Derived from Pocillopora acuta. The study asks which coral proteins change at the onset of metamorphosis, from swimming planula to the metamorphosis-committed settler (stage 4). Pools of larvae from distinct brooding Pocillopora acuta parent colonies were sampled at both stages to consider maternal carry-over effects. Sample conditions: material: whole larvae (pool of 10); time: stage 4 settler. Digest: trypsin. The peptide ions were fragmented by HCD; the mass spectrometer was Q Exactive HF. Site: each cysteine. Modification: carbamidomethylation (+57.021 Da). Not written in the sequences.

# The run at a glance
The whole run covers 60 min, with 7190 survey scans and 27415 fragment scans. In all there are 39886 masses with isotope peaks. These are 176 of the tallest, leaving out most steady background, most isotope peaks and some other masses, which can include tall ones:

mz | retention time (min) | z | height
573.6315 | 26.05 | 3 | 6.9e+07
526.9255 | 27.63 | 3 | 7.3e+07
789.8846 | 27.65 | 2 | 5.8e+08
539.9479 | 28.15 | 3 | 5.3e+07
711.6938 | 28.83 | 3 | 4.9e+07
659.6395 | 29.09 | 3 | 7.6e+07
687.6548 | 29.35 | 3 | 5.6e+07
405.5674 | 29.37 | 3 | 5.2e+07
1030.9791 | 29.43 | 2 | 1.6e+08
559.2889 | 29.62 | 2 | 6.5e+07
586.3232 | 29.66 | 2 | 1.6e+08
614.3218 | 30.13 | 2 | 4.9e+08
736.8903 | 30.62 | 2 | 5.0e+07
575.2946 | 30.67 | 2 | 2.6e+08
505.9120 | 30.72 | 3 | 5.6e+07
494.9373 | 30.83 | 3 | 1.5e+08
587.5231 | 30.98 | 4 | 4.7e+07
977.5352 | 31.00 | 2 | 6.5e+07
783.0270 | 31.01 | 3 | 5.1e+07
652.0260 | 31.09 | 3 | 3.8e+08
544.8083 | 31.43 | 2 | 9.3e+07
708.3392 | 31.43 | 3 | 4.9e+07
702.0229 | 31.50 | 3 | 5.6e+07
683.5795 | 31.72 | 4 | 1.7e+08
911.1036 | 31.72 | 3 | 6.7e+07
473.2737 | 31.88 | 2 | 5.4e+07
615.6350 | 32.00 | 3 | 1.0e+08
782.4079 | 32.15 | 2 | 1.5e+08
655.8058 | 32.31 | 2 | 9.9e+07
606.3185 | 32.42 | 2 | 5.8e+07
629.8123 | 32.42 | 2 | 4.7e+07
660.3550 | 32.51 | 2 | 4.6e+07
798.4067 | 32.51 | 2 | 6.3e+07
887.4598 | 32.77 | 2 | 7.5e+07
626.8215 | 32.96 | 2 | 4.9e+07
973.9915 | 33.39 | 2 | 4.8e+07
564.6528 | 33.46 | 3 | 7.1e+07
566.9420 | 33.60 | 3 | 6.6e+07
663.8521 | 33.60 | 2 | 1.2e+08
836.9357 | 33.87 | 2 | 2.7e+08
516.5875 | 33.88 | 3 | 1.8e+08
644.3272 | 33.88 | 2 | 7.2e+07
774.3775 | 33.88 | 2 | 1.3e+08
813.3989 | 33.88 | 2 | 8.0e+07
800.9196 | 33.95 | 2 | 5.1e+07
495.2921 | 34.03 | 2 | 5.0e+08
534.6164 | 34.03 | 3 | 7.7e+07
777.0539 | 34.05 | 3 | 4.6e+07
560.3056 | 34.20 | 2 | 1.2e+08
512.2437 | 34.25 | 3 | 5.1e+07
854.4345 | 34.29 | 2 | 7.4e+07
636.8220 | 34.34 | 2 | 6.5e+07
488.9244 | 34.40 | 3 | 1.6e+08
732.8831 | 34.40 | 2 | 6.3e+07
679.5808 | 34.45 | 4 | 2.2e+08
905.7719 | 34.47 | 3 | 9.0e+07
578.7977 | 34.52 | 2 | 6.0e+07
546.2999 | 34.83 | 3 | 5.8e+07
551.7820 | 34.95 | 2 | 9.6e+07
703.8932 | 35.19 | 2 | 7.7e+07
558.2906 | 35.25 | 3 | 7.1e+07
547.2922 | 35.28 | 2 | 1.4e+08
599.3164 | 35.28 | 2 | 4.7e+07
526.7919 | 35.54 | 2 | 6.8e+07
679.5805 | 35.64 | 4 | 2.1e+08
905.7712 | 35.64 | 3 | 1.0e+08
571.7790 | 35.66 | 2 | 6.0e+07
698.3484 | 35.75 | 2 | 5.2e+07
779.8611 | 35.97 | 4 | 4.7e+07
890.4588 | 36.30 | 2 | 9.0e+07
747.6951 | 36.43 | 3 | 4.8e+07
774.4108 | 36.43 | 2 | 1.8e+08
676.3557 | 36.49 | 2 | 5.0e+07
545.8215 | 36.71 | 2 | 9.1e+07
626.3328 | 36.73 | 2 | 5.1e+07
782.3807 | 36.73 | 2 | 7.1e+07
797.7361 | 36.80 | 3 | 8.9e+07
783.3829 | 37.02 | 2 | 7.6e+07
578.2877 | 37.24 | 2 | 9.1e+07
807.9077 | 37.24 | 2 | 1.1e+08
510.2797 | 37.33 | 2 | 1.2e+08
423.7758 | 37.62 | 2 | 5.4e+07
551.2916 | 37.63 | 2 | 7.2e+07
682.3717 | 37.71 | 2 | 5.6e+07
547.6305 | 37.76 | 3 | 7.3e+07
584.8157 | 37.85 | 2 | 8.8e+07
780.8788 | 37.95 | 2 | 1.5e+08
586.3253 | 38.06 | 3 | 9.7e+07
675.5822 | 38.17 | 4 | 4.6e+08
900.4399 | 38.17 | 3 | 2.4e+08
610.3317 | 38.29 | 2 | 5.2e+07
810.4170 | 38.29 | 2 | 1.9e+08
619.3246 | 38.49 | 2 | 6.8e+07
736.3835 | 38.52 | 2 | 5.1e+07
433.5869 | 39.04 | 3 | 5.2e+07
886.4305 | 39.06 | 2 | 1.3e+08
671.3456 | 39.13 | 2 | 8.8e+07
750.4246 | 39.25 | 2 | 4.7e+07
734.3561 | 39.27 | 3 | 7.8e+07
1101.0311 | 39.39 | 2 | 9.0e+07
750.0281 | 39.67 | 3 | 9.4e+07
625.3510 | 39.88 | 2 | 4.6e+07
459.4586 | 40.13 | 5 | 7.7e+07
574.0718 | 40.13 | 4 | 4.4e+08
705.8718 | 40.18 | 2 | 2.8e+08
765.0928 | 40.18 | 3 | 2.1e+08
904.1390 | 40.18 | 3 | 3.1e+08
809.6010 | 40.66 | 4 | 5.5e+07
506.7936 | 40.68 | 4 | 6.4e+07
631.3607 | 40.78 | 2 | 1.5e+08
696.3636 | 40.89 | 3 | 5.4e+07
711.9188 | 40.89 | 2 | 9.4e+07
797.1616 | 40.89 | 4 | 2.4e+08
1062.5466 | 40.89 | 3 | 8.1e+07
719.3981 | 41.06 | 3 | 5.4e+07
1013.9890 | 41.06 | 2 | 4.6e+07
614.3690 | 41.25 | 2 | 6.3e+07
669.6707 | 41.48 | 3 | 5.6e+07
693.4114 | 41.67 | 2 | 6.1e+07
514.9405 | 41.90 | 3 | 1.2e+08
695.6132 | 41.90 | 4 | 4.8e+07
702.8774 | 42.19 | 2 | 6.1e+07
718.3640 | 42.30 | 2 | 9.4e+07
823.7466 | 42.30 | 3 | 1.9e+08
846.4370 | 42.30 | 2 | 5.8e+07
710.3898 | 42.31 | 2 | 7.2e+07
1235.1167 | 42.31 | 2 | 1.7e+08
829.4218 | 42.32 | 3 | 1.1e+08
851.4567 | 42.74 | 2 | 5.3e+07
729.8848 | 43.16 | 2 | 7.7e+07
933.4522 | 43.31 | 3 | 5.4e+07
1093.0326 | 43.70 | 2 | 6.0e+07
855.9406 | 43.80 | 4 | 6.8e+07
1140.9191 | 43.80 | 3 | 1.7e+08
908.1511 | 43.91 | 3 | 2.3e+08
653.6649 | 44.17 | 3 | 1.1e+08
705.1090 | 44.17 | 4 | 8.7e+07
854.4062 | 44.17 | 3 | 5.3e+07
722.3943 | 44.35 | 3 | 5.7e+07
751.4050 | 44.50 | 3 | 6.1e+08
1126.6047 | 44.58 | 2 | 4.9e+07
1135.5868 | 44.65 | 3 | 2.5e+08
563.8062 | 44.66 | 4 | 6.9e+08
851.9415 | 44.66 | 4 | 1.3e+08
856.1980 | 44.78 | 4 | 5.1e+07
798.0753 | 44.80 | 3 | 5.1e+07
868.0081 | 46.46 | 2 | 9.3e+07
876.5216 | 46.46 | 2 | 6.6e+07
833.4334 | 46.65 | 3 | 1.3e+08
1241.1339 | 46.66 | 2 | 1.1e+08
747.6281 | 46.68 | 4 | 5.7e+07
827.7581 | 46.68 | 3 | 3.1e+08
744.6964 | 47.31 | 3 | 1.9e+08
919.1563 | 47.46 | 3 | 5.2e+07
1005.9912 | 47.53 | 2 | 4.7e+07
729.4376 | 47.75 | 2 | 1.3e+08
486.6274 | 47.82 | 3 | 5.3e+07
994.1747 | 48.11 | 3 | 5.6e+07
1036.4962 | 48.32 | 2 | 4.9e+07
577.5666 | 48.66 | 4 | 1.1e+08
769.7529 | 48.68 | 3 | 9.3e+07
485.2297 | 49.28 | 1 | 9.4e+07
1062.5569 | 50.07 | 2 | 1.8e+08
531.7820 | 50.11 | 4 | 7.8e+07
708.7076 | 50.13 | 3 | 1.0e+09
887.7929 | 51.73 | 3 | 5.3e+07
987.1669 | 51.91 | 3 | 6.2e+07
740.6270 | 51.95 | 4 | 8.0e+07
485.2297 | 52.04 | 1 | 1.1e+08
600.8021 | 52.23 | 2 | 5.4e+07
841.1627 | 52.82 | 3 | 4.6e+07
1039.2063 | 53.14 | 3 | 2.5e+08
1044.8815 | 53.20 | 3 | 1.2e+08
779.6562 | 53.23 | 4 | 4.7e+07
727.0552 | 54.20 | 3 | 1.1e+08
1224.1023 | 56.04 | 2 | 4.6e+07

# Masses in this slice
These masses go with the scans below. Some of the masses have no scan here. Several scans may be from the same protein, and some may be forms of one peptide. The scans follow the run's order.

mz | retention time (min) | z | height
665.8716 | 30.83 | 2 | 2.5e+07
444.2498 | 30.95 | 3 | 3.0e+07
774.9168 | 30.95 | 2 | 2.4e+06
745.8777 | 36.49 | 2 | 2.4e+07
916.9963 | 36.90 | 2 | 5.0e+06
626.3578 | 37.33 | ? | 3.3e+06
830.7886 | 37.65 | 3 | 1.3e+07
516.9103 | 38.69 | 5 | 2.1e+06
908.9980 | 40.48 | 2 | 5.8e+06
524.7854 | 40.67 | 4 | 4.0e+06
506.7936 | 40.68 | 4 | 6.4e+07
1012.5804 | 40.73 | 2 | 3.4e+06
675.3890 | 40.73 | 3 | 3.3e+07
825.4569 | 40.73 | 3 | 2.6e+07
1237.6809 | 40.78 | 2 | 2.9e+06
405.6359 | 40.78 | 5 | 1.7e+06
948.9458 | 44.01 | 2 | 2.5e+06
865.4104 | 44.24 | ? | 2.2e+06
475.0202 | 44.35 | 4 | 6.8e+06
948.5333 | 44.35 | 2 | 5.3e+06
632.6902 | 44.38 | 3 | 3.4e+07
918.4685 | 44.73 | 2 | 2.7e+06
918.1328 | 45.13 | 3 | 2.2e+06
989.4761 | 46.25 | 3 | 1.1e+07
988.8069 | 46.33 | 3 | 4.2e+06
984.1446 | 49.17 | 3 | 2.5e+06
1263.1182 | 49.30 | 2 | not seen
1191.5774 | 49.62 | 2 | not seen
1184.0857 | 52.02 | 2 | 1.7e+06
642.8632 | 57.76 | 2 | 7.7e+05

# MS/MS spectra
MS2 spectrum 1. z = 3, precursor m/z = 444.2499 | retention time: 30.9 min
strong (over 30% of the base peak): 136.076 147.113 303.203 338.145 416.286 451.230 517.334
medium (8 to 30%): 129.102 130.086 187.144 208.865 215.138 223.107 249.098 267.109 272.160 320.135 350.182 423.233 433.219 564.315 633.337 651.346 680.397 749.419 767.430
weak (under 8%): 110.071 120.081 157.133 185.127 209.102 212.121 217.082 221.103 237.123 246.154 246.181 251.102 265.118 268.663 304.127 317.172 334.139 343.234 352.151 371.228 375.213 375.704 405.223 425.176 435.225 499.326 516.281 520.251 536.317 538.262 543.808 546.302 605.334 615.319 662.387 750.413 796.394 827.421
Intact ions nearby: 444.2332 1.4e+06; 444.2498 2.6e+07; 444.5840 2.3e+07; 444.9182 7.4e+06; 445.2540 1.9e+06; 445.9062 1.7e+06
Annotation:
| m/z | ion |
|---|---|
| 110.071 | Imm-H |
| 129.102 | y1-H2O |
| 130.086 | y1-NH3 |
| 136.076 | Imm-Y |
| 147.113 | y1 |
| 157.133 | int. AL-CO |
| 185.127 | int. AL |
| 187.144 | int. TL-CO |
| 209.102 | int. HA |
| 215.138 | int. TL |
| 223.107 | int. SY-CO |
| 237.123 | int. YT-CO |
| 246.181 | y2 |
| 249.098 | b2-H2O |
| 251.102 | int. SY |
| 265.118 | int. YT |
| 267.109 | b2 |
| 272.160 | int. TLG |
| 303.203 | y3 |
| 317.172 | b6-H2O(2+) |
| 320.135 | b3-H2O |
| 334.139 | int. SYT-H2O |
| 338.145 | b3 |
| 352.151 | int. SYT |
| 371.228 | int. TLGV |
| 375.213 | y7-H2O(2+) |
| 375.704 | y7-NH3(2+) |
| 416.286 | y4 |
| 423.233 | a4 |
| 433.219 | b4-H2O |
| 435.225 | int. YTLG |
| 451.230 | b4 |
| 499.326 | y5-H2O |
| 517.334 | y5 |
| 536.317 | a5 |
| 546.302 | b5-H2O |
| 564.315 | b5 |
| 633.337 | b6-H2O |
| 651.346 | b6 |
| 662.387 | y6-H2O |
| 680.397 | y6 |
| 749.419 | y7-H2O |
| 767.430 | y7 |
| 796.394 | b7-H2O |
Proposed peptide: EHALLSYTLGVK
How sure: 99%

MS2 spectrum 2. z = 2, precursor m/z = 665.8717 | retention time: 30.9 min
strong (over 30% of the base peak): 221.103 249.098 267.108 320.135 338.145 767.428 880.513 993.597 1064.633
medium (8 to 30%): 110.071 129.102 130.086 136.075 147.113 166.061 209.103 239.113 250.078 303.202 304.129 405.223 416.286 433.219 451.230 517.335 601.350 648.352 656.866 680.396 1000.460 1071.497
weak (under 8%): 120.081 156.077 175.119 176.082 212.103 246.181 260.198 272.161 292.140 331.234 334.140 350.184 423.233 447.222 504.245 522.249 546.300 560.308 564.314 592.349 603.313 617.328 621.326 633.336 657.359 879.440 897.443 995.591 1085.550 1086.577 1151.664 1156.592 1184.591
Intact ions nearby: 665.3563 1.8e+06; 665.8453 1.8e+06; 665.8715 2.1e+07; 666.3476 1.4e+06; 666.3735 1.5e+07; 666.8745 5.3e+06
Same neutral mass as scan 1, in a different charge state and at about the same time. The peaks in common include that scan's b5, y1, y2, y3, y4, y5, y6 and y7.
Annotation:
| m/z | ion |
|---|---|
| 110.071 | Imm-H |
| 129.102 | y1-H2O |
| 130.086 | y1-NH3 |
| 136.075 | Imm-Y |
| 147.113 | y1 |
| 209.103 | int. HA |
| 239.113 | a2 |
| 246.181 | y2 |
| 249.098 | b2-H2O |
| 267.108 | b2 |
| 272.161 | int. TLG |
| 303.202 | y3 |
| 320.135 | b3-H2O |
| 338.145 | b3 |
| 416.286 | y4 |
| 423.233 | a4 |
| 433.219 | b4-H2O |
| 451.230 | b4 |
| 517.335 | y5 |
| 546.300 | b5-H2O |
| 564.314 | b5 |
| 592.349 | y11-H2O(2+) |
| 601.350 | y11(2+) |
| 633.336 | b6-H2O |
| 656.866 | precursor-H2O(2+) |
| 657.359 | precursor-NH3(2+) |
| 680.396 | y6 |
| 767.428 | y7 |
| 880.513 | y8 |
| 897.443 | b8-H2O |
| 993.597 | y9 |
| 1064.633 | y10 |
Proposed peptide: EHALLSYTLGVK
How sure: 99%

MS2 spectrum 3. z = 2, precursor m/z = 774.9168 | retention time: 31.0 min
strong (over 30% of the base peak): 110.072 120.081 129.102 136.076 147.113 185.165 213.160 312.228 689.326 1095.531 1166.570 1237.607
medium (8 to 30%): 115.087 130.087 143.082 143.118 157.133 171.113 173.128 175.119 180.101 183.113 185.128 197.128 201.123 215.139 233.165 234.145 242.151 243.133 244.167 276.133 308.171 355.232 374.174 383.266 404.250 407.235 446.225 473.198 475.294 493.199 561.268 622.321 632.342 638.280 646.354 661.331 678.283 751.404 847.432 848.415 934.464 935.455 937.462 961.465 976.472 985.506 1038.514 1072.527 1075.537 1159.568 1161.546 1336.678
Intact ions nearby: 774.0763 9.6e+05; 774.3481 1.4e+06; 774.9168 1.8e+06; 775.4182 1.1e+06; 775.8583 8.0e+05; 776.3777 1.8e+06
Annotation:
| m/z | ion |
|---|---|
| 120.081 | Imm-F |
| 129.102 | y1-H2O |
| 130.087 | y1-NH3 |
| 147.113 | y1 |
| 185.165 | a2 |
| 213.160 | b2 |
| 234.145 | y2 |
| 242.151 | int. VAA |
| 312.228 | b3 |
| 383.266 | b4 |
| 404.250 | y4 |
| 751.404 | y7 |
| 937.462 | y9 |
| 1038.514 | y10 |
| 1095.531 | y11 |
| 1166.570 | y12 |
| 1237.607 | y13 |
| 1336.678 | y14 |
Proposed peptide: LVVAAGTGEFEAGISK
How sure: 99%

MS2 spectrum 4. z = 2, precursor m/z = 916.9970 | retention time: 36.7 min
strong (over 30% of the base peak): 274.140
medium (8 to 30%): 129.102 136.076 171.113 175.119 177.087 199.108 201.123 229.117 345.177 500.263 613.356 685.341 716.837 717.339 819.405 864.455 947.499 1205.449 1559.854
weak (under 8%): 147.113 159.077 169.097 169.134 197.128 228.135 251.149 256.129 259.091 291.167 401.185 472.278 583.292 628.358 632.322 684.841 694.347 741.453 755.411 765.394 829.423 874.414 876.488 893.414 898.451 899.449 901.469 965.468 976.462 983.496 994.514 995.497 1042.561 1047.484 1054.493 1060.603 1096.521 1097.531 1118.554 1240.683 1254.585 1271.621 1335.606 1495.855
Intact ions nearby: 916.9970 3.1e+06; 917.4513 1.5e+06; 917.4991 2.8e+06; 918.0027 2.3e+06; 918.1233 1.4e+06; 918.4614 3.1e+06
Annotation:
| m/z | ion |
|---|---|
| 159.077 | y2-H2O |
| 177.087 | y2 |
| 201.123 | a2 |
| 229.117 | b2 |
| 256.129 | y3-H2O |
| 274.140 | y3 |
| 345.177 | y4 |
| 401.185 | int. PGM[Oxidation]V |
| 613.356 | b6 |
| 741.453 | b7 |
| 995.497 | y10 |
| 1042.561 | b10 |
| 1240.683 | b12 |
| 1495.855 | b15-CH4SO |
| 1559.854 | b15 |
Proposed peptide: VETGILKPGM[Oxidation]VVTFAPTG
How sure: 65%
Alternatives: VETGILKP[Oxidation]GMVVTFAPTG (30%)
The doubt is over which residue is modified.

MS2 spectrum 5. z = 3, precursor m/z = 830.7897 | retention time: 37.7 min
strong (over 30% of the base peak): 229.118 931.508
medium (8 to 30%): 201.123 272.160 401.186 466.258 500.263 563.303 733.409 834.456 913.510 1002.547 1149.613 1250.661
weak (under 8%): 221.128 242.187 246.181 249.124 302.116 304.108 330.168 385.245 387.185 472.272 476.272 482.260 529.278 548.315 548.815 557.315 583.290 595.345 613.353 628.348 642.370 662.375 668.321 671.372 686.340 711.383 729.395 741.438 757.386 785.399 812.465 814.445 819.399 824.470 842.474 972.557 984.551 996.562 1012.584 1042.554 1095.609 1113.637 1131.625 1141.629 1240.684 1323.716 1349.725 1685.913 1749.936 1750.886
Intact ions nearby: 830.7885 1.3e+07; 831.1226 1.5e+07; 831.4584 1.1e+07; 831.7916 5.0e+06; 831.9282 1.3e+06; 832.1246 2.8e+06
Annotation:
| m/z | ion |
|---|---|
| 201.123 | a2 |
| 221.128 | int. TF-CO |
| 229.118 | b2 |
| 242.187 | int. LK |
| 246.181 | y2 |
| 249.124 | int. TF |
| 272.160 | int. TGI |
| 302.116 | int. PGM[Oxidation] |
| 330.168 | b3 |
| 385.245 | int. TGIL |
| 387.185 | b4 |
| 401.186 | int. PGM[Oxidation]V |
| 466.258 | y9(2+) |
| 476.272 | y4 |
| 482.260 | b5-H2O |
| 563.303 | y5 |
| 595.345 | b6-H2O |
| 613.353 | b6 |
| 662.375 | b13-H2O(2+) |
| 671.372 | b13(2+) |
| 733.409 | y7 |
| 834.456 | y8 |
| 931.508 | y9 |
| 1002.547 | y10 |
| 1042.554 | b10 |
| 1113.637 | a11 |
| 1131.625 | y22(2+) |
| 1141.629 | b11 |
| 1149.613 | y11 |
| 1240.684 | b12 |
| 1250.661 | y12 |
| 1349.725 | y13 |
| 1685.913 | y17-CH4SO |
Proposed peptide: VETGILKPGM[Oxidation]VVTFAPTGLSTEVK
How sure: 98%

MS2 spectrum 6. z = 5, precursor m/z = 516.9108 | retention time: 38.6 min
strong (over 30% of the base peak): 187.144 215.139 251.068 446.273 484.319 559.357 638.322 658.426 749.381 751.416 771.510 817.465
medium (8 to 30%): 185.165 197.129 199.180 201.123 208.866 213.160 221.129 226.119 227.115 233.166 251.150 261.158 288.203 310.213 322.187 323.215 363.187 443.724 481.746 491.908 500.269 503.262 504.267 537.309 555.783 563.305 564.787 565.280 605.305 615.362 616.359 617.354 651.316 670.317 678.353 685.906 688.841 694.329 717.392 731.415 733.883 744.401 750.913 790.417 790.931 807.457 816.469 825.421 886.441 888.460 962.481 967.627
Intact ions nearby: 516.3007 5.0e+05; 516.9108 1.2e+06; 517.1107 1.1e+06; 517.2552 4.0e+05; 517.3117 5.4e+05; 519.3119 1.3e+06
Annotation:
| m/z | ion |
|---|---|
| 310.213 | int. IPV |
| 323.215 | y9(3+) |
| 446.273 | y4 |
| 484.319 | y9(2+) |
| 559.357 | y5 |
| 658.426 | y6 |
| 750.913 | b14(2+) |
| 751.416 | b14(2+) iso1 |
| 771.510 | y7 |
| 807.457 | b15(2+) |
| 888.460 | b8-H2O |
| 967.627 | y9 |
Proposed peptide: NELHGLLEKPQLAGIPVLVLGNKK
How sure: 90%

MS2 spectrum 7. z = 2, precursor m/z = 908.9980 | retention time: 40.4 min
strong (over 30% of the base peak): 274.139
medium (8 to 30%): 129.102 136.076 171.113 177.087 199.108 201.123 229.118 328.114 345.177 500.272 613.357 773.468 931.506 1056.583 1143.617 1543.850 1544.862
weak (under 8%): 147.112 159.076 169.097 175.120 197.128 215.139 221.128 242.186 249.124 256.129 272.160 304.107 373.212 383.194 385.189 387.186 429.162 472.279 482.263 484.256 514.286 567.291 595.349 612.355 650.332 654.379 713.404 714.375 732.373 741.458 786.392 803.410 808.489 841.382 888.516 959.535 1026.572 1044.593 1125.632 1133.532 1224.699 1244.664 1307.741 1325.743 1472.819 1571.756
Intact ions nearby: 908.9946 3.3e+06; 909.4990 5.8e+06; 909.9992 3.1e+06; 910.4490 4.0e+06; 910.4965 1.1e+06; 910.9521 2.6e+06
Relative to scan 5, the neutral mass is about 673.37 Da lighter. The peaks in common include scan 5's b2, b4 and b6.
Annotation:
| m/z | ion |
|---|---|
| 159.076 | y2-H2O |
| 169.097 | int. AP |
| 171.113 | int. GI |
| 177.087 | y2 |
| 199.108 | int. PT |
| 201.123 | a2 |
| 221.128 | int. TF-CO |
| 229.118 | b2 |
| 242.186 | int. LK |
| 249.124 | int. TF |
| 256.129 | y3-H2O |
| 272.160 | int. TGI |
| 274.139 | y3 |
| 345.177 | y4 |
| 385.189 | int. PGMV |
| 387.186 | b4 |
| 472.279 | a5 |
| 482.263 | b5-H2O |
| 484.256 | int. PGMVV |
| 500.272 | b5 |
| 595.349 | b6-H2O |
| 613.357 | b6 |
| 654.379 | b13-H2O(2+) |
| 741.458 | b7 |
| 1026.572 | b10 |
| 1125.632 | b11 |
| 1224.699 | b12 |
| 1307.741 | b13-H2O |
| 1325.743 | b13 |
| 1472.819 | b14 |
| 1543.850 | b15 |
| 1544.862 | b15 iso1 |
Proposed peptide: VETGILKPGMVVTFAPTG
How sure: 99%

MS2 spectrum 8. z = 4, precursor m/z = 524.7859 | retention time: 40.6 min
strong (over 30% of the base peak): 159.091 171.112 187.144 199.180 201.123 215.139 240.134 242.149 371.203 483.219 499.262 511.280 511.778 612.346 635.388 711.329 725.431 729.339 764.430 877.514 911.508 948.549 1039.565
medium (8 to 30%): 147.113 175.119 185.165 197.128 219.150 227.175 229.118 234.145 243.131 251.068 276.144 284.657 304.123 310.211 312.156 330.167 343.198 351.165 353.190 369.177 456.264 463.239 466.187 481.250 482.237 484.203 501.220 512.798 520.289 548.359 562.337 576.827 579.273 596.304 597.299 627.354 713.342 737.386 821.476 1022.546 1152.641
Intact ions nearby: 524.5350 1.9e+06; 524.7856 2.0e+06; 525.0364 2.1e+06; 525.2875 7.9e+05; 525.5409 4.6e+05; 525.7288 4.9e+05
Annotation:
| m/z | ion |
|---|---|
| 147.113 | y1 |
| 159.091 | Imm-W |
| 187.144 | int. IT-CO |
| 197.128 | int. IT-H2O |
| 199.180 | int. LI-CO |
| 201.123 | int. ID-CO |
| 215.139 | int. IT |
| 227.175 | int. LI |
| 229.118 | int. ID |
| 234.145 | y2 |
| 240.134 | b2-H2O |
| 242.149 | int. LQ |
| 312.156 | int. DIT-H2O |
| 330.167 | int. DIT |
| 343.198 | int. TLQ |
| 353.190 | y3-H2O |
| 369.177 | b3-H2O |
| 371.203 | y3 |
| 456.264 | y7(2+) |
| 463.239 | b8-H2O(2+) |
| 481.250 | y4-H2O |
| 482.237 | y4-NH3 |
| 483.219 | b4-H2O |
| 484.203 | b4-NH3 |
| 499.262 | y4 |
| 511.280 | y8-H2O(2+) |
| 511.778 | y8-NH3(2+) |
| 520.289 | y8(2+) |
| 576.827 | y9(2+) |
| 596.304 | b5-H2O |
| 612.346 | y5 |
| 627.354 | y10(2+) |
| 711.329 | b6-H2O |
| 725.431 | y6 |
| 729.339 | b6 |
| 911.508 | y7 |
| 1022.546 | y8-NH3 |
| 1039.565 | y8 |
| 1152.641 | y9 |
Proposed peptide: EKENIDITLQWLIQHSK with an M+1 precursor
How sure: 99%

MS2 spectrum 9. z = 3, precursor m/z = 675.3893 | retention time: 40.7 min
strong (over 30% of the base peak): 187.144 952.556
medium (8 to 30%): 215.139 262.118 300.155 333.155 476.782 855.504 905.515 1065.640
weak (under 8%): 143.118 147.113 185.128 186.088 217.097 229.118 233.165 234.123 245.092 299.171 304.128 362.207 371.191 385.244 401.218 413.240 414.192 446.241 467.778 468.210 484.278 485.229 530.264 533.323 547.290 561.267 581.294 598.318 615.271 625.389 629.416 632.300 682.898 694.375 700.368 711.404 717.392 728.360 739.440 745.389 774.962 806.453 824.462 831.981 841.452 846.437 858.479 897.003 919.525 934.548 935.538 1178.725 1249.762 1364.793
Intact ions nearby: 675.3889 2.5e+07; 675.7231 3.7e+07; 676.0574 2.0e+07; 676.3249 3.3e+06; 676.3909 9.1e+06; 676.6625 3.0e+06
Annotation:
| m/z | ion |
|---|---|
| 147.113 | y1 |
| 185.128 | int. AL |
| 186.088 | int. NA |
| 187.144 | a2 |
| 215.139 | b2 |
| 229.118 | int. LD |
| 234.123 | int. FN-CO |
| 262.118 | int. FN |
| 299.171 | int. NAL |
| 300.155 | int. ALD |
| 333.155 | int. FNA |
| 362.207 | b3 |
| 371.191 | int. ALDA |
| 413.240 | int. LDAI |
| 446.241 | int. LFNA |
| 467.778 | y8-H2O(2+) |
| 476.782 | y8(2+) |
| 530.264 | b5-NH3 |
| 533.323 | y9(2+) |
| 547.290 | b5 |
| 625.389 | y11(2+) |
| 629.416 | y5 |
| 682.898 | y12(2+) |
| 739.440 | y13(2+) |
| 774.962 | y14(2+) |
| 831.981 | y15(2+) |
| 846.437 | b8 |
| 855.504 | y7 |
| 897.003 | y16-NH3(2+) |
| 905.515 | y16(2+) |
| 934.548 | y8-H2O |
| 935.538 | y8-NH3 |
| 952.556 | y8 |
| 1065.640 | y9 |
| 1178.725 | y10 |
| 1249.762 | y11 |
| 1364.793 | y12 |
Proposed peptide: TLFNALDAILPPERPTKK
How sure: 99%

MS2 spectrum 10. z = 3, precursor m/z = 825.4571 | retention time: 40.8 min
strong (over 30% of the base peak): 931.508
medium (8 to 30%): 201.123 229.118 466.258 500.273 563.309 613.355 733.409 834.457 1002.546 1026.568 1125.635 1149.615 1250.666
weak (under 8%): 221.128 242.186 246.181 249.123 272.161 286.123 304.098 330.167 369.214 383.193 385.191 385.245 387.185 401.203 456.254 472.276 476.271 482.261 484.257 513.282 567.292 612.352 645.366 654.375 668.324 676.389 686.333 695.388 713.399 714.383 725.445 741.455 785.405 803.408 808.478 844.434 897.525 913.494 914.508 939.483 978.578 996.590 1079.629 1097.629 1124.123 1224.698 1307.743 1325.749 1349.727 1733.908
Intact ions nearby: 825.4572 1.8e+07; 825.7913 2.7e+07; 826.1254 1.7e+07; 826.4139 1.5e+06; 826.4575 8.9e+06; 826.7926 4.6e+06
Against scan 5, this peptide measures about 16.00 Da lighter. Recurring here: that scan's y7, y8, y9, y9(2+), y10, y11, y12 and y13. Shifted by that mass: that scan's b10 to 1026.568, b11 to 1125.635, b12 to 1224.698.
Annotation:
| m/z | ion |
|---|---|
| 201.123 | a2 |
| 221.128 | int. TF-CO |
| 229.118 | b2 |
| 242.186 | int. LK |
| 246.181 | y2 |
| 249.123 | int. TF |
| 272.161 | int. TGI |
| 286.123 | int. PGM |
| 330.167 | b3 |
| 369.214 | int. PTGL |
| 385.191 | int. PGMV |
| 385.245 | int. TGIL |
| 387.185 | b4 |
| 401.203 | int. ETGI |
| 466.258 | y9(2+) |
| 472.276 | a5 |
| 476.271 | y4 |
| 482.261 | b5-H2O |
| 484.257 | int. PGMVV |
| 500.273 | b5 |
| 563.309 | y5 |
| 613.355 | b6 |
| 654.375 | b13-H2O(2+) |
| 676.389 | y6 |
| 733.409 | y7 |
| 741.455 | b7 |
| 834.457 | y8 |
| 913.494 | y9-H2O |
| 931.508 | y9 |
| 1002.546 | y10 |
| 1026.568 | b10 |
| 1125.635 | b11 |
| 1149.615 | y11 |
| 1224.698 | b12 |
| 1250.666 | y12 |
| 1307.743 | b13-H2O |
| 1325.749 | b13 |
| 1349.727 | y13 |
| 1733.908 | y17 |
Proposed peptide: VETGILKPGMVVTFAPTGLSTEVK
How sure: 99%

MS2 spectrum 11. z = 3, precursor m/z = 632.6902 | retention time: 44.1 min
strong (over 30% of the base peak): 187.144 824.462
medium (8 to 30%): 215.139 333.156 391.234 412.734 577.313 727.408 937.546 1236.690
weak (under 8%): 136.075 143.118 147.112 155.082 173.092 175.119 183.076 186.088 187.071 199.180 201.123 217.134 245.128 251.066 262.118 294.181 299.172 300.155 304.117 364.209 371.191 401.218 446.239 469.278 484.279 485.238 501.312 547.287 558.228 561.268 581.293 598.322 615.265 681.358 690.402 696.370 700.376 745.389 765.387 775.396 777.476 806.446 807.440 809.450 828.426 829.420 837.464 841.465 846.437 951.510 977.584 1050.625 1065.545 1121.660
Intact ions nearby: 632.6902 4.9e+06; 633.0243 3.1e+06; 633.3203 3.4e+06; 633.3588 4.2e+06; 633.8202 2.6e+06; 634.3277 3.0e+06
Relative to scan 9, this peptide measures about 128.10 Da lighter. The peaks in common include that scan's b2, b5, b8 and y1. Shifted by that mass, divided by the ion's charge: that scan's y5 to 501.312 (y4 here), y7 to 727.408 (y6 here), y8 to 824.462 (y7 here), y8(2+) to 412.734 (y7(2+) here), y9 to 937.546 (y8 here).
Annotation:
| m/z | ion |
|---|---|
| 147.112 | y1 |
| 186.088 | int. NA |
| 187.071 | int. DA |
| 187.144 | a2 |
| 215.139 | b2 |
| 262.118 | int. FN |
| 299.172 | int. NAL |
| 300.155 | int. ALD |
| 333.156 | int. FNA |
| 364.209 | y6(2+) |
| 371.191 | int. ALDA |
| 412.734 | y7(2+) |
| 446.239 | int. LFNA |
| 469.278 | y8(2+) |
| 501.312 | y4 |
| 547.287 | b5 |
| 727.408 | y6 |
| 775.396 | b7 |
| 806.446 | y7-H2O |
| 807.440 | y7-NH3 |
| 824.462 | y7 |
| 828.426 | b8-H2O |
| 841.465 | y15(2+) |
| 846.437 | b8 |
| 937.546 | y8 |
| 1050.625 | y9 |
| 1121.660 | y10 |
| 1236.690 | y11 |
Proposed peptide: TLFNALDAILPPERPTK
How sure: 99%

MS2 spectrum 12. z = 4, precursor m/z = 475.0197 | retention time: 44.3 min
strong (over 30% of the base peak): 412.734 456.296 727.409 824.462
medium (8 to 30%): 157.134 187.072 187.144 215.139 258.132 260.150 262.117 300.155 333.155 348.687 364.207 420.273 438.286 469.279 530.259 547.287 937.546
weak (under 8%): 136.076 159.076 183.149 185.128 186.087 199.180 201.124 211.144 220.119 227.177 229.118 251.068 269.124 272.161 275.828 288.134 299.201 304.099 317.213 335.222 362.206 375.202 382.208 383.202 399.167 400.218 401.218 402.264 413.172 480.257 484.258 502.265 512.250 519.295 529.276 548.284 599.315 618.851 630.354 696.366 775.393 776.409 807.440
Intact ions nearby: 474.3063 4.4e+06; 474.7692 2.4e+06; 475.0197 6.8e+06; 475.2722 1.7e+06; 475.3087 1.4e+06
Annotation:
| m/z | ion |
|---|---|
| 157.134 | int. AL-CO |
| 159.076 | int. DA-CO |
| 183.149 | int. LP-CO |
| 185.128 | int. AL |
| 186.087 | int. NA |
| 187.072 | int. DA |
| 187.144 | a2 |
| 199.180 | int. IL-CO |
| 201.124 | int. LD-CO |
| 211.144 | int. LP |
| 215.139 | b2 |
| 227.177 | int. IL |
| 229.118 | int. LD |
| 262.117 | int. FN |
| 300.155 | int. ALD |
| 333.155 | int. FNA |
| 362.206 | b3 |
| 364.207 | y6(2+) |
| 375.202 | int. LFN |
| 383.202 | int. PER |
| 412.734 | y7(2+) |
| 469.279 | y8(2+) |
| 480.257 | int. PPER |
| 519.295 | a5 |
| 529.276 | b5-H2O |
| 530.259 | b5-NH3 |
| 547.287 | b5 |
| 618.851 | y11(2+) |
| 630.354 | y5 |
| 727.409 | y6 |
| 775.393 | b7 |
| 807.440 | y7-NH3 |
| 824.462 | y7 |
| 937.546 | y8 |
Proposed peptide: TLFNALDAILPPERPTK with an M+1 precursor
How sure: 99%

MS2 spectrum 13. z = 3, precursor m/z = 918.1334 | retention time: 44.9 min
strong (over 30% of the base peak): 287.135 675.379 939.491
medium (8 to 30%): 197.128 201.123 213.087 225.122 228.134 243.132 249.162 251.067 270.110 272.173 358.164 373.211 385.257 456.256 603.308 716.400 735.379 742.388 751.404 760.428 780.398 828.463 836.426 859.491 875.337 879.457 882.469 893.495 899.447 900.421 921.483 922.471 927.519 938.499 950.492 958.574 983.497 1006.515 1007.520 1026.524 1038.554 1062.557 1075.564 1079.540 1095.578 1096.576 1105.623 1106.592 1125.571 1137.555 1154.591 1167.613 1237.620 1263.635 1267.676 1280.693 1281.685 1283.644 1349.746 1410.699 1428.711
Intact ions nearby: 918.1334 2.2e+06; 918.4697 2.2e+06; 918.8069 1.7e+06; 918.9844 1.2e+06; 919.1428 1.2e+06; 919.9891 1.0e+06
Annotation:
| m/z | ion |
|---|---|
| 456.256 | b4 |
| 603.308 | y5 |
| 716.400 | y6 |
| 742.388 | b7 |
| 879.457 | y7 |
| 921.483 | b9-NH3 |
| 938.499 | b9 |
| 1026.524 | y8 |
| 1106.592 | b10-H2O |
| 1137.555 | y9-NH3 |
| 1154.591 | y9 |
| 1267.676 | y10 |
Proposed peptide: VKNNTANPVWEETLQFYLDQNVK with an M+2 precursor
How sure: 70%
Alternatives: VKNNTAN[Deamidated]PVWEETLQFYLDQNVK with an M+1 precursor (15%); anything else (15%)
Deamidation and a 13C precursor both add about 1 Da.

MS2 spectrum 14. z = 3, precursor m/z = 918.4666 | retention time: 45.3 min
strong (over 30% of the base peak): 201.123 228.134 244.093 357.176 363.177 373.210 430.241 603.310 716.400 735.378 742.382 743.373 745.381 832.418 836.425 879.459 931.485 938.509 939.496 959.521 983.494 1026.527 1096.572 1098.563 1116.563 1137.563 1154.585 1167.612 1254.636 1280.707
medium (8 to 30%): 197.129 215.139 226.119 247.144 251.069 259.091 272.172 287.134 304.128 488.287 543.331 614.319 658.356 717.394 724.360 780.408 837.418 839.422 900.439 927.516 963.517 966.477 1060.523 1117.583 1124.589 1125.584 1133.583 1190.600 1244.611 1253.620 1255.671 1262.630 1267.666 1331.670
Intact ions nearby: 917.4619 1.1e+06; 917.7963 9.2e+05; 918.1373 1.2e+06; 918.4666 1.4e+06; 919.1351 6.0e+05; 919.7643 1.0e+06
Annotation:
| m/z | ion |
|---|---|
| 287.134 | int. NTA |
| 357.176 | int. LDQ |
| 363.177 | b7-NH3(2+) |
| 488.287 | y4 |
| 603.310 | y5 |
| 716.400 | y6 |
| 724.360 | b7-H2O |
| 742.382 | b7 |
| 839.422 | b8 |
| 879.459 | y7 |
| 938.509 | b9 |
| 1026.527 | y8 |
| 1124.589 | b10 |
| 1125.584 | b10 iso1 |
| 1137.563 | y9-NH3 |
| 1154.585 | y9 |
| 1244.611 | b21-NH3(2+) |
| 1253.620 | b11 |
| 1267.666 | y10 |
Proposed peptide: VKNNTANPVWEETLQFYLDQNVK with an M+3 precursor
How sure: 99%

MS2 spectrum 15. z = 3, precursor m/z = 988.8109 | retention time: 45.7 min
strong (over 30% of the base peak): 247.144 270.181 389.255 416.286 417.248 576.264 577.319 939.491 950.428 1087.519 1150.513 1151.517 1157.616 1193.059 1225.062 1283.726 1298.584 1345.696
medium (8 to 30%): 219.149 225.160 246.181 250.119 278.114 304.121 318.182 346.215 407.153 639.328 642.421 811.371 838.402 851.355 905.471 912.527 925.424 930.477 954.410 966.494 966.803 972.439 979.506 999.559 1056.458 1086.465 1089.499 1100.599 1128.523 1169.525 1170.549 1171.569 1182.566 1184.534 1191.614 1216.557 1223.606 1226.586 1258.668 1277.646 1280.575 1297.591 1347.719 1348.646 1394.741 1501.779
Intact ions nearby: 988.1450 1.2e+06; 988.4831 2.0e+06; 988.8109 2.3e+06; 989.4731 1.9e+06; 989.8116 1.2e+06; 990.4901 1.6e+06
Annotation:
| m/z | ion |
|---|---|
| 270.181 | b3 |
| 346.215 | int. VVF |
| 389.255 | a4 |
| 417.248 | b4 |
| 576.264 | y9(2+) |
| 577.319 | y4 |
| 639.328 | int. PISGFH |
| 811.371 | y13-NH3(2+) |
| 838.402 | y6 |
| 999.559 | b10-H2O |
| 1087.519 | y9-CH4SO |
| 1151.517 | y9 |
| 1193.059 | y21-CH4SO(2+) |
| 1216.557 | y21-NH3(2+) |
| 1225.062 | y21(2+) |
| 1280.575 | y10 |
Proposed peptide: AVVFVPISGFHGDNMLEPSENM[Oxidation]PWFK
How sure: 90%

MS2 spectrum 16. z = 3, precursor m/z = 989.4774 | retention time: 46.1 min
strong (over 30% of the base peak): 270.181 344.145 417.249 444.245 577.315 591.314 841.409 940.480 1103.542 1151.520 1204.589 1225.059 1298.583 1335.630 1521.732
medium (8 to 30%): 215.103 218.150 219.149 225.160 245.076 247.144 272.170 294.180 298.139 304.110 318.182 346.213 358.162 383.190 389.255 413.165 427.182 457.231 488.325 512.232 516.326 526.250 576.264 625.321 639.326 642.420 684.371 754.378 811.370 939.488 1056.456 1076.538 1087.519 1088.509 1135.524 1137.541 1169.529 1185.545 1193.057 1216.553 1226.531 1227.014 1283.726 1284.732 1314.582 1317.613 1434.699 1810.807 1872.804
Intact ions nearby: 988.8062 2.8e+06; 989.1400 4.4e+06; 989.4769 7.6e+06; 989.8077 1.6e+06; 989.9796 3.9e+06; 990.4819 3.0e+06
Annotation:
| m/z | ion |
|---|---|
| 270.181 | b3 |
| 294.180 | y2 |
| 346.213 | int. VVF |
| 389.255 | a4 |
| 417.249 | b4 |
| 488.325 | a5 |
| 516.326 | b5 |
| 576.264 | y9(2+) |
| 577.315 | y4 |
| 639.326 | int. PISGFH |
| 1087.519 | y9-CH4SO |
| 1151.520 | y9 |
| 1185.545 | b22-H2O(2+) |
| 1193.057 | y21-CH4SO(2+) |
| 1216.553 | y21-NH3(2+) |
| 1225.059 | y21(2+) |
| 1810.807 | y15 |
Proposed peptide: AVVFVPISGFHGDNMLEPSENM[Oxidation]PWFK with an M+2 precursor
How sure: 75%
Alternatives: AVVFVPISGFHGDNM[Oxidation]LEPSENMPWFK with an M+2 precursor (10%); anything else (15%)
The doubt is over which residue is modified.

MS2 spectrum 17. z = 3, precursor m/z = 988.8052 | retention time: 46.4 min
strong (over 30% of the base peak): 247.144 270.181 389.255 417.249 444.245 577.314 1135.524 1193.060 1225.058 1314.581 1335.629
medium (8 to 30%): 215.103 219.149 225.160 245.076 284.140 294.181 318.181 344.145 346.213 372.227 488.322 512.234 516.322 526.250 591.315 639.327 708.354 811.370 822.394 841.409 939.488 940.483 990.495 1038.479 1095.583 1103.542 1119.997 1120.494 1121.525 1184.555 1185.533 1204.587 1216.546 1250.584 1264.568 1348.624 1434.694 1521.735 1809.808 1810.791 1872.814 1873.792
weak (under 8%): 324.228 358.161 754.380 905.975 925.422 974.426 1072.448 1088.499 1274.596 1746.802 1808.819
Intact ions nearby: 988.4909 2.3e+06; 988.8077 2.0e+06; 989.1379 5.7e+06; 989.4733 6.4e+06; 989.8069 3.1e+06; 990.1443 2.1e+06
Same precursor as scan 15. A modification may sit on another residue here, which would move the fragments between the two sites. Recurring here: scan 15's b3, b4, y4 and y21(2+).
Annotation:
| m/z | ion |
|---|---|
| 219.149 | int. VF-CO |
| 247.144 | int. VF |
| 270.181 | b3 |
| 284.140 | int. PW |
| 294.181 | y2 |
| 346.213 | int. VVF |
| 389.255 | a4 |
| 417.249 | b4 |
| 488.322 | a5 |
| 516.322 | b5 |
| 577.314 | y4 |
| 639.327 | int. PISGFH |
| 708.354 | y5 |
| 811.370 | y13-NH3(2+) |
| 822.394 | y6 |
| 974.426 | y16(2+) |
| 1038.479 | y8 |
| 1119.997 | y19(2+) |
| 1120.494 | y19(2+) iso1 |
| 1135.524 | y9 |
| 1185.533 | b22-H2O(2+) |
| 1193.060 | y21-CH4SO(2+) |
| 1216.546 | y21-NH3(2+) |
| 1225.058 | y21(2+) |
| 1264.568 | y10 |
| 1274.596 | y22(2+) |
| 1810.791 | y15 |
Proposed peptide: AVVFVPISGFHGDNM[Oxidation]LEPSENMPWFK
How sure: 99%

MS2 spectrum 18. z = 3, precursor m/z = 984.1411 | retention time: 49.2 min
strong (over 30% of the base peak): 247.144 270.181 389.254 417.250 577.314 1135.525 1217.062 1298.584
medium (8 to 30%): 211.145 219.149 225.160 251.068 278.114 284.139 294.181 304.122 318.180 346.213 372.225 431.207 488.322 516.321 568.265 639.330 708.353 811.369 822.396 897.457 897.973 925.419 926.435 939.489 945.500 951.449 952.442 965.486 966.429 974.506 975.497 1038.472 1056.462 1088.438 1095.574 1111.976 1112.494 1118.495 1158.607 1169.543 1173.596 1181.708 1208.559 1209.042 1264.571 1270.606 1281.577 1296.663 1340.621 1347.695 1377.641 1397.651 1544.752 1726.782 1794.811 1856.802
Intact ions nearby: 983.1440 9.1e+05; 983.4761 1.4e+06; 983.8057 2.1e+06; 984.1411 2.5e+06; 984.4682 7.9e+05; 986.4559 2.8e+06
Annotation:
| m/z | ion |
|---|---|
| 211.145 | int. PI |
| 219.149 | int. VF-CO |
| 247.144 | int. VF |
| 270.181 | b3 |
| 284.139 | int. PW |
| 294.181 | y2 |
| 346.213 | int. VVF |
| 389.254 | a4 |
| 417.250 | b4 |
| 431.207 | int. PWF |
| 488.322 | a5 |
| 516.321 | b5 |
| 568.265 | y9(2+) |
| 577.314 | y4 |
| 639.330 | int. PISGFH |
| 708.353 | y5 |
| 822.396 | y6 |
| 951.449 | y7 |
| 966.429 | y16(2+) |
| 1038.472 | y8 |
| 1111.976 | y19(2+) |
| 1118.495 | y9-NH3 |
| 1135.525 | y9 |
| 1208.559 | y21-NH3(2+) |
| 1217.062 | y21(2+) |
| 1264.571 | y10 |
| 1377.641 | y11 |
| 1794.811 | y15 |
Proposed peptide: AVVFVPISGFHGDNMLEPSENMPWFK with an M+2 precursor
How sure: 99%

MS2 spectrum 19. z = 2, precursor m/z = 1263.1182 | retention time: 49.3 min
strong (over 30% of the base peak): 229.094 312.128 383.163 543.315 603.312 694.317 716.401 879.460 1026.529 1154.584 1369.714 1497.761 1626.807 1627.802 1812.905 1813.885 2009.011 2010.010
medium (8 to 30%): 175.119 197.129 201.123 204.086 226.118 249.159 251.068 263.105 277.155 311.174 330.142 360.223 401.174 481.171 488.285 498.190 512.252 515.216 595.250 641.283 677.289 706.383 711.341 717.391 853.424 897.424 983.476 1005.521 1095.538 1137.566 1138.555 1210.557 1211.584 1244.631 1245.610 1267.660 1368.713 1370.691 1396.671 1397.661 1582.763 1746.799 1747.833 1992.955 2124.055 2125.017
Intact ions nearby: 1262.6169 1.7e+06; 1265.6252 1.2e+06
Annotation:
| m/z | ion |
|---|---|
| 197.129 | int. PV |
| 229.094 | b2 |
| 249.159 | int. YL-CO |
| 277.155 | int. YL |
| 311.174 | int. NPV |
| 312.128 | b3-H2O |
| 330.142 | b3 |
| 360.223 | y3 |
| 401.174 | b4 |
| 488.285 | y4 |
| 498.190 | b5-NH3 |
| 512.252 | int. PVWE |
| 595.250 | b6-NH3 |
| 603.312 | y5 |
| 694.317 | b7-NH3 |
| 711.341 | b7 |
| 716.401 | y6 |
| 879.460 | y7 |
| 897.424 | b8 |
| 1026.529 | y8 |
| 1137.566 | y9-NH3 |
| 1154.584 | y9 |
| 1267.660 | y10 |
| 1368.713 | y11 |
| 1369.714 | y11 iso1 |
| 1497.761 | y12 |
| 1626.807 | y13 |
| 1627.802 | y13 iso1 |
| 2009.011 | y16 |
| 2010.010 | y16 iso1 |
Proposed peptide: NNTANPVWEETLQFYLDQNVK with an M+2 precursor
How sure: 99%

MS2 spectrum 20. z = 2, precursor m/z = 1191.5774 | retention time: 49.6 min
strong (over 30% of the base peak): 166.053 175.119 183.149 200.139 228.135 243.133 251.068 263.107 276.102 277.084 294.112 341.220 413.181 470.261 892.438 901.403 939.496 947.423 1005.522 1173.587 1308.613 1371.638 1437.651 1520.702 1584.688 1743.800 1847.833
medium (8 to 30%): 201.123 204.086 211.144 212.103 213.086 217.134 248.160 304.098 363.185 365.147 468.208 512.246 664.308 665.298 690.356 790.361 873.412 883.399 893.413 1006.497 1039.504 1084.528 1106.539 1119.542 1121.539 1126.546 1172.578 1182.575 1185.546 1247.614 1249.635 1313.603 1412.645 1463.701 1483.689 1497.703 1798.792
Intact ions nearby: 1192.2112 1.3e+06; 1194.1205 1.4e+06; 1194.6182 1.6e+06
Annotation:
| m/z | ion |
|---|---|
| 200.139 | a2 |
| 228.135 | b2 |
| 248.160 | y2 |
| 341.220 | b3 |
| 363.185 | y3 |
| 470.261 | b4 |
| 690.356 | y6 |
| 892.438 | y8 |
| 1005.522 | y9 |
| 1106.539 | y10 |
| 1182.575 | precursor-NH3(2+) |
| 1308.613 | y12 |
| 1437.651 | y13 |
| 1520.702 | y14-CH4SO |
| 1584.688 | y14 |
| 1798.792 | y16 |
Proposed peptide: NILEITLM[Oxidation]ESDTLSDDLVDTK with an M+1 precursor
How sure: 99%

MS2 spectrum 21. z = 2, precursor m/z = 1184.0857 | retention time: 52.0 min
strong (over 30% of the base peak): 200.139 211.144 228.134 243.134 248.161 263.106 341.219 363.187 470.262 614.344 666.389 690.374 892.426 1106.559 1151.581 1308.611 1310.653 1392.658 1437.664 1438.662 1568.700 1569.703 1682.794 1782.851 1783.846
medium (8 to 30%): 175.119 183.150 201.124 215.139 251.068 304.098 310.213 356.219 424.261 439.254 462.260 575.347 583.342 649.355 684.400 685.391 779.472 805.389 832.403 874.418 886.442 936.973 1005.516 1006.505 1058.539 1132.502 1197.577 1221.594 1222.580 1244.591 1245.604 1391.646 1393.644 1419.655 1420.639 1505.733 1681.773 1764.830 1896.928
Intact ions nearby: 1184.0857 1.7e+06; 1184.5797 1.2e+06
Annotation:
| m/z | ion |
|---|---|
| 200.139 | a2 |
| 201.124 | int. LS |
| 215.139 | int. IT |
| 228.134 | b2 |
| 243.134 | int. LE |
| 248.161 | y2 |
| 341.219 | b3 |
| 356.219 | int. ILE |
| 363.187 | y3 |
| 462.260 | y4 |
| 470.262 | b4 |
| 575.347 | y5 |
| 583.342 | b5 |
| 666.389 | b6-H2O |
| 684.400 | b6 |
| 690.374 | y6 |
| 779.472 | b7-H2O |
| 805.389 | y7 |
| 832.403 | y15-H2O(2+) |
| 874.418 | y8-H2O |
| 892.426 | y8 |
| 1005.516 | y9 |
| 1106.559 | y10 |
| 1221.594 | y11 |
| 1308.611 | y12 |
| 1419.655 | y13-H2O |
| 1420.639 | y13-NH3 |
| 1437.664 | y13 |
| 1438.662 | y13 iso1 |
| 1568.700 | y14 |
| 1569.703 | y14 iso1 |
| 1681.773 | y15 |
| 1764.830 | y16-H2O |
| 1782.851 | y16 |
| 1783.846 | y16 iso1 |
Proposed peptide: NILEITLMESDTLSDDLVDTK with an M+2 precursor
How sure: 99%

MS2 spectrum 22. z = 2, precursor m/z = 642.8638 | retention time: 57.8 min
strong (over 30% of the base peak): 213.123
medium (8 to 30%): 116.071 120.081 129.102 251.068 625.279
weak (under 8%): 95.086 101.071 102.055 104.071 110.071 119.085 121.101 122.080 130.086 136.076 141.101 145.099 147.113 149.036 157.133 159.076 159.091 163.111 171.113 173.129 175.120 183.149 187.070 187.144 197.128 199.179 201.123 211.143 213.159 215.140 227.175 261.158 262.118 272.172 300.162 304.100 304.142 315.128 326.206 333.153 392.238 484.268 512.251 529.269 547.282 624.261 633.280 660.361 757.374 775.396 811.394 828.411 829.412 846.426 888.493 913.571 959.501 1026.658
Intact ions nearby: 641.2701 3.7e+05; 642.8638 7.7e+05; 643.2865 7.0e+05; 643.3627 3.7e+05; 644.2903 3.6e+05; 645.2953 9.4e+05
Against scan 11, this peptide measures about 611.34 Da lighter. The peaks in common include scan 11's b2, b5, b7 and b8. Shifted by that mass: that scan's y6 to 116.071 (y1 here), y7 to 213.123 (y2 here), y8 to 326.206 (y3 here).
Annotation:
| m/z | ion |
|---|---|
| 116.071 | y1 |
| 120.081 | Imm-F |
| 159.076 | int. DA-CO |
| 183.149 | int. LP-CO |
| 187.070 | int. DA |
| 187.144 | a2 |
| 197.128 | b2-H2O |
| 199.179 | int. IL-CO |
| 211.143 | int. LP |
| 213.123 | y2 |
| 215.140 | b2 |
| 227.175 | int. IL |
| 261.158 | int. LF |
| 262.118 | int. FN |
| 326.206 | y3 |
| 333.153 | int. FNA |
| 529.269 | b5-H2O |
| 547.282 | b5 |
| 660.361 | b6 |
| 757.374 | b7-H2O |
| 775.396 | b7 |
| 828.411 | b8-H2O |
| 829.412 | b8-NH3 |
| 846.426 | b8 |
| 959.501 | b9 |
Proposed peptide: TLFNALDAILPP
How sure: 99%

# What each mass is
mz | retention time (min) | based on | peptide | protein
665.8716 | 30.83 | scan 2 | EHALLSYTLGVK | EF1-alpha
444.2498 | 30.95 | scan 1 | EHALLSYTLGVK | EF1-alpha
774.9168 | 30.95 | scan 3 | LVVAAGTGEFEAGISK | EF1-alpha
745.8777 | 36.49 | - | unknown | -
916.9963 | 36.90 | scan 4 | VETGILKPGM[Oxidation]VVTFAPTG (site uncertain) | EF1-alpha
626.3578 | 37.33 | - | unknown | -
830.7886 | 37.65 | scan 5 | VETGILKPGM[Oxidation]VVTFAPTGLSTEVK | EF1-alpha
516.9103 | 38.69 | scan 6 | NELHGLLEKPQLAGIPVLVLGNKK | ADP-ribosylation factor-like protein 8B (A0A3M6UZN6)
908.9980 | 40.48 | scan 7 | VETGILKPGMVVTFAPTG | EF1-alpha
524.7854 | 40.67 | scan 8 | EKENIDITLQWLIQHSK with an M+1 precursor | ADP-ribosylation factor-like protein 8B (A0A3M6UZN6)
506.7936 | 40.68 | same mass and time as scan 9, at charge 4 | TLFNALDAILPPERPTKK | EF1-alpha
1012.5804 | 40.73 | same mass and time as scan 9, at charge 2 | TLFNALDAILPPERPTKK | EF1-alpha
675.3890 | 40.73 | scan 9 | TLFNALDAILPPERPTKK | EF1-alpha
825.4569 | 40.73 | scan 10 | VETGILKPGMVVTFAPTGLSTEVK | EF1-alpha
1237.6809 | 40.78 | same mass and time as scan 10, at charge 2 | VETGILKPGMVVTFAPTGLSTEVK | EF1-alpha
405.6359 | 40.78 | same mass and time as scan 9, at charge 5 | TLFNALDAILPPERPTKK | EF1-alpha
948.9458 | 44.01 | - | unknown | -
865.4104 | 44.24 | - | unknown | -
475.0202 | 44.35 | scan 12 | TLFNALDAILPPERPTK with an M+1 precursor | EF1-alpha
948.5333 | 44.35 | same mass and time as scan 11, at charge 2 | TLFNALDAILPPERPTK | EF1-alpha
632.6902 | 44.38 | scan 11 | TLFNALDAILPPERPTK | EF1-alpha
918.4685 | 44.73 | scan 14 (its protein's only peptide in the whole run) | VKNNTANPVWEETLQFYLDQNVK with an M+3 precursor | phospholipase A2 (A0A3M6UPM2) (rests on one peptide)
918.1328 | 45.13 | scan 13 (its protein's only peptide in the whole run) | VKNNTANPVWEETLQFYLDQNVK with an M+2 precursor (uncertain) | phospholipase A2 (A0A3M6UPM2) (rests on one peptide)
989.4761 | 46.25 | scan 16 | AVVFVPISGFHGDNMLEPSENM[Oxidation]PWFK with an M+2 precursor (site uncertain) | a variant or close relative of EF1-alpha
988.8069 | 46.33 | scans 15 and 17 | AVVFVPISGFHGDNM[Oxidation]LEPSENMPWFK | a variant or close relative of EF1-alpha
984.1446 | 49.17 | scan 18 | AVVFVPISGFHGDNMLEPSENMPWFK with an M+2 precursor | a variant or close relative of EF1-alpha
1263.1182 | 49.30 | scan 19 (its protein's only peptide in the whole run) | NNTANPVWEETLQFYLDQNVK with an M+2 precursor | phospholipase A2 (A0A3M6UPM2) (rests on one peptide)
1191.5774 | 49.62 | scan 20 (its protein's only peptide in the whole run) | NILEITLM[Oxidation]ESDTLSDDLVDTK with an M+1 precursor | phospholipase A2 (A0A3M6UPM2) (rests on one peptide)
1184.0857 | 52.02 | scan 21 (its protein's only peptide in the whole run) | NILEITLMESDTLSDDLVDTK with an M+2 precursor | phospholipase A2 (A0A3M6UPM2) (rests on one peptide)
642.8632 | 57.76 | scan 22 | TLFNALDAILPP | EF1-alpha

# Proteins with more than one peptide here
- Scans 1, 2, 3, 4, 5, 7, 9, 10, 11, 12, 15, 16, 17, 18 and 22: 8 peptides of Elongation factor 1-alpha (EF1-alpha, Q2V085, Pocillopora damicornis) or of its close relatives.
- Scans 6 and 8: 2 peptides of ADP-ribosylation factor-like protein 8B (pdam_00018162, A0A3M6UZN6, Pocillopora damicornis). These scans cover residues 82-105 and 139-155 of its 158 residues.
- Scans 13, 14, 19, 20 and 21: 3 peptides of phospholipase A2 (pdam_00013323, A0A3M6UPM2, Pocillopora damicornis). These scans cover residues 42-85 of its 216 residues.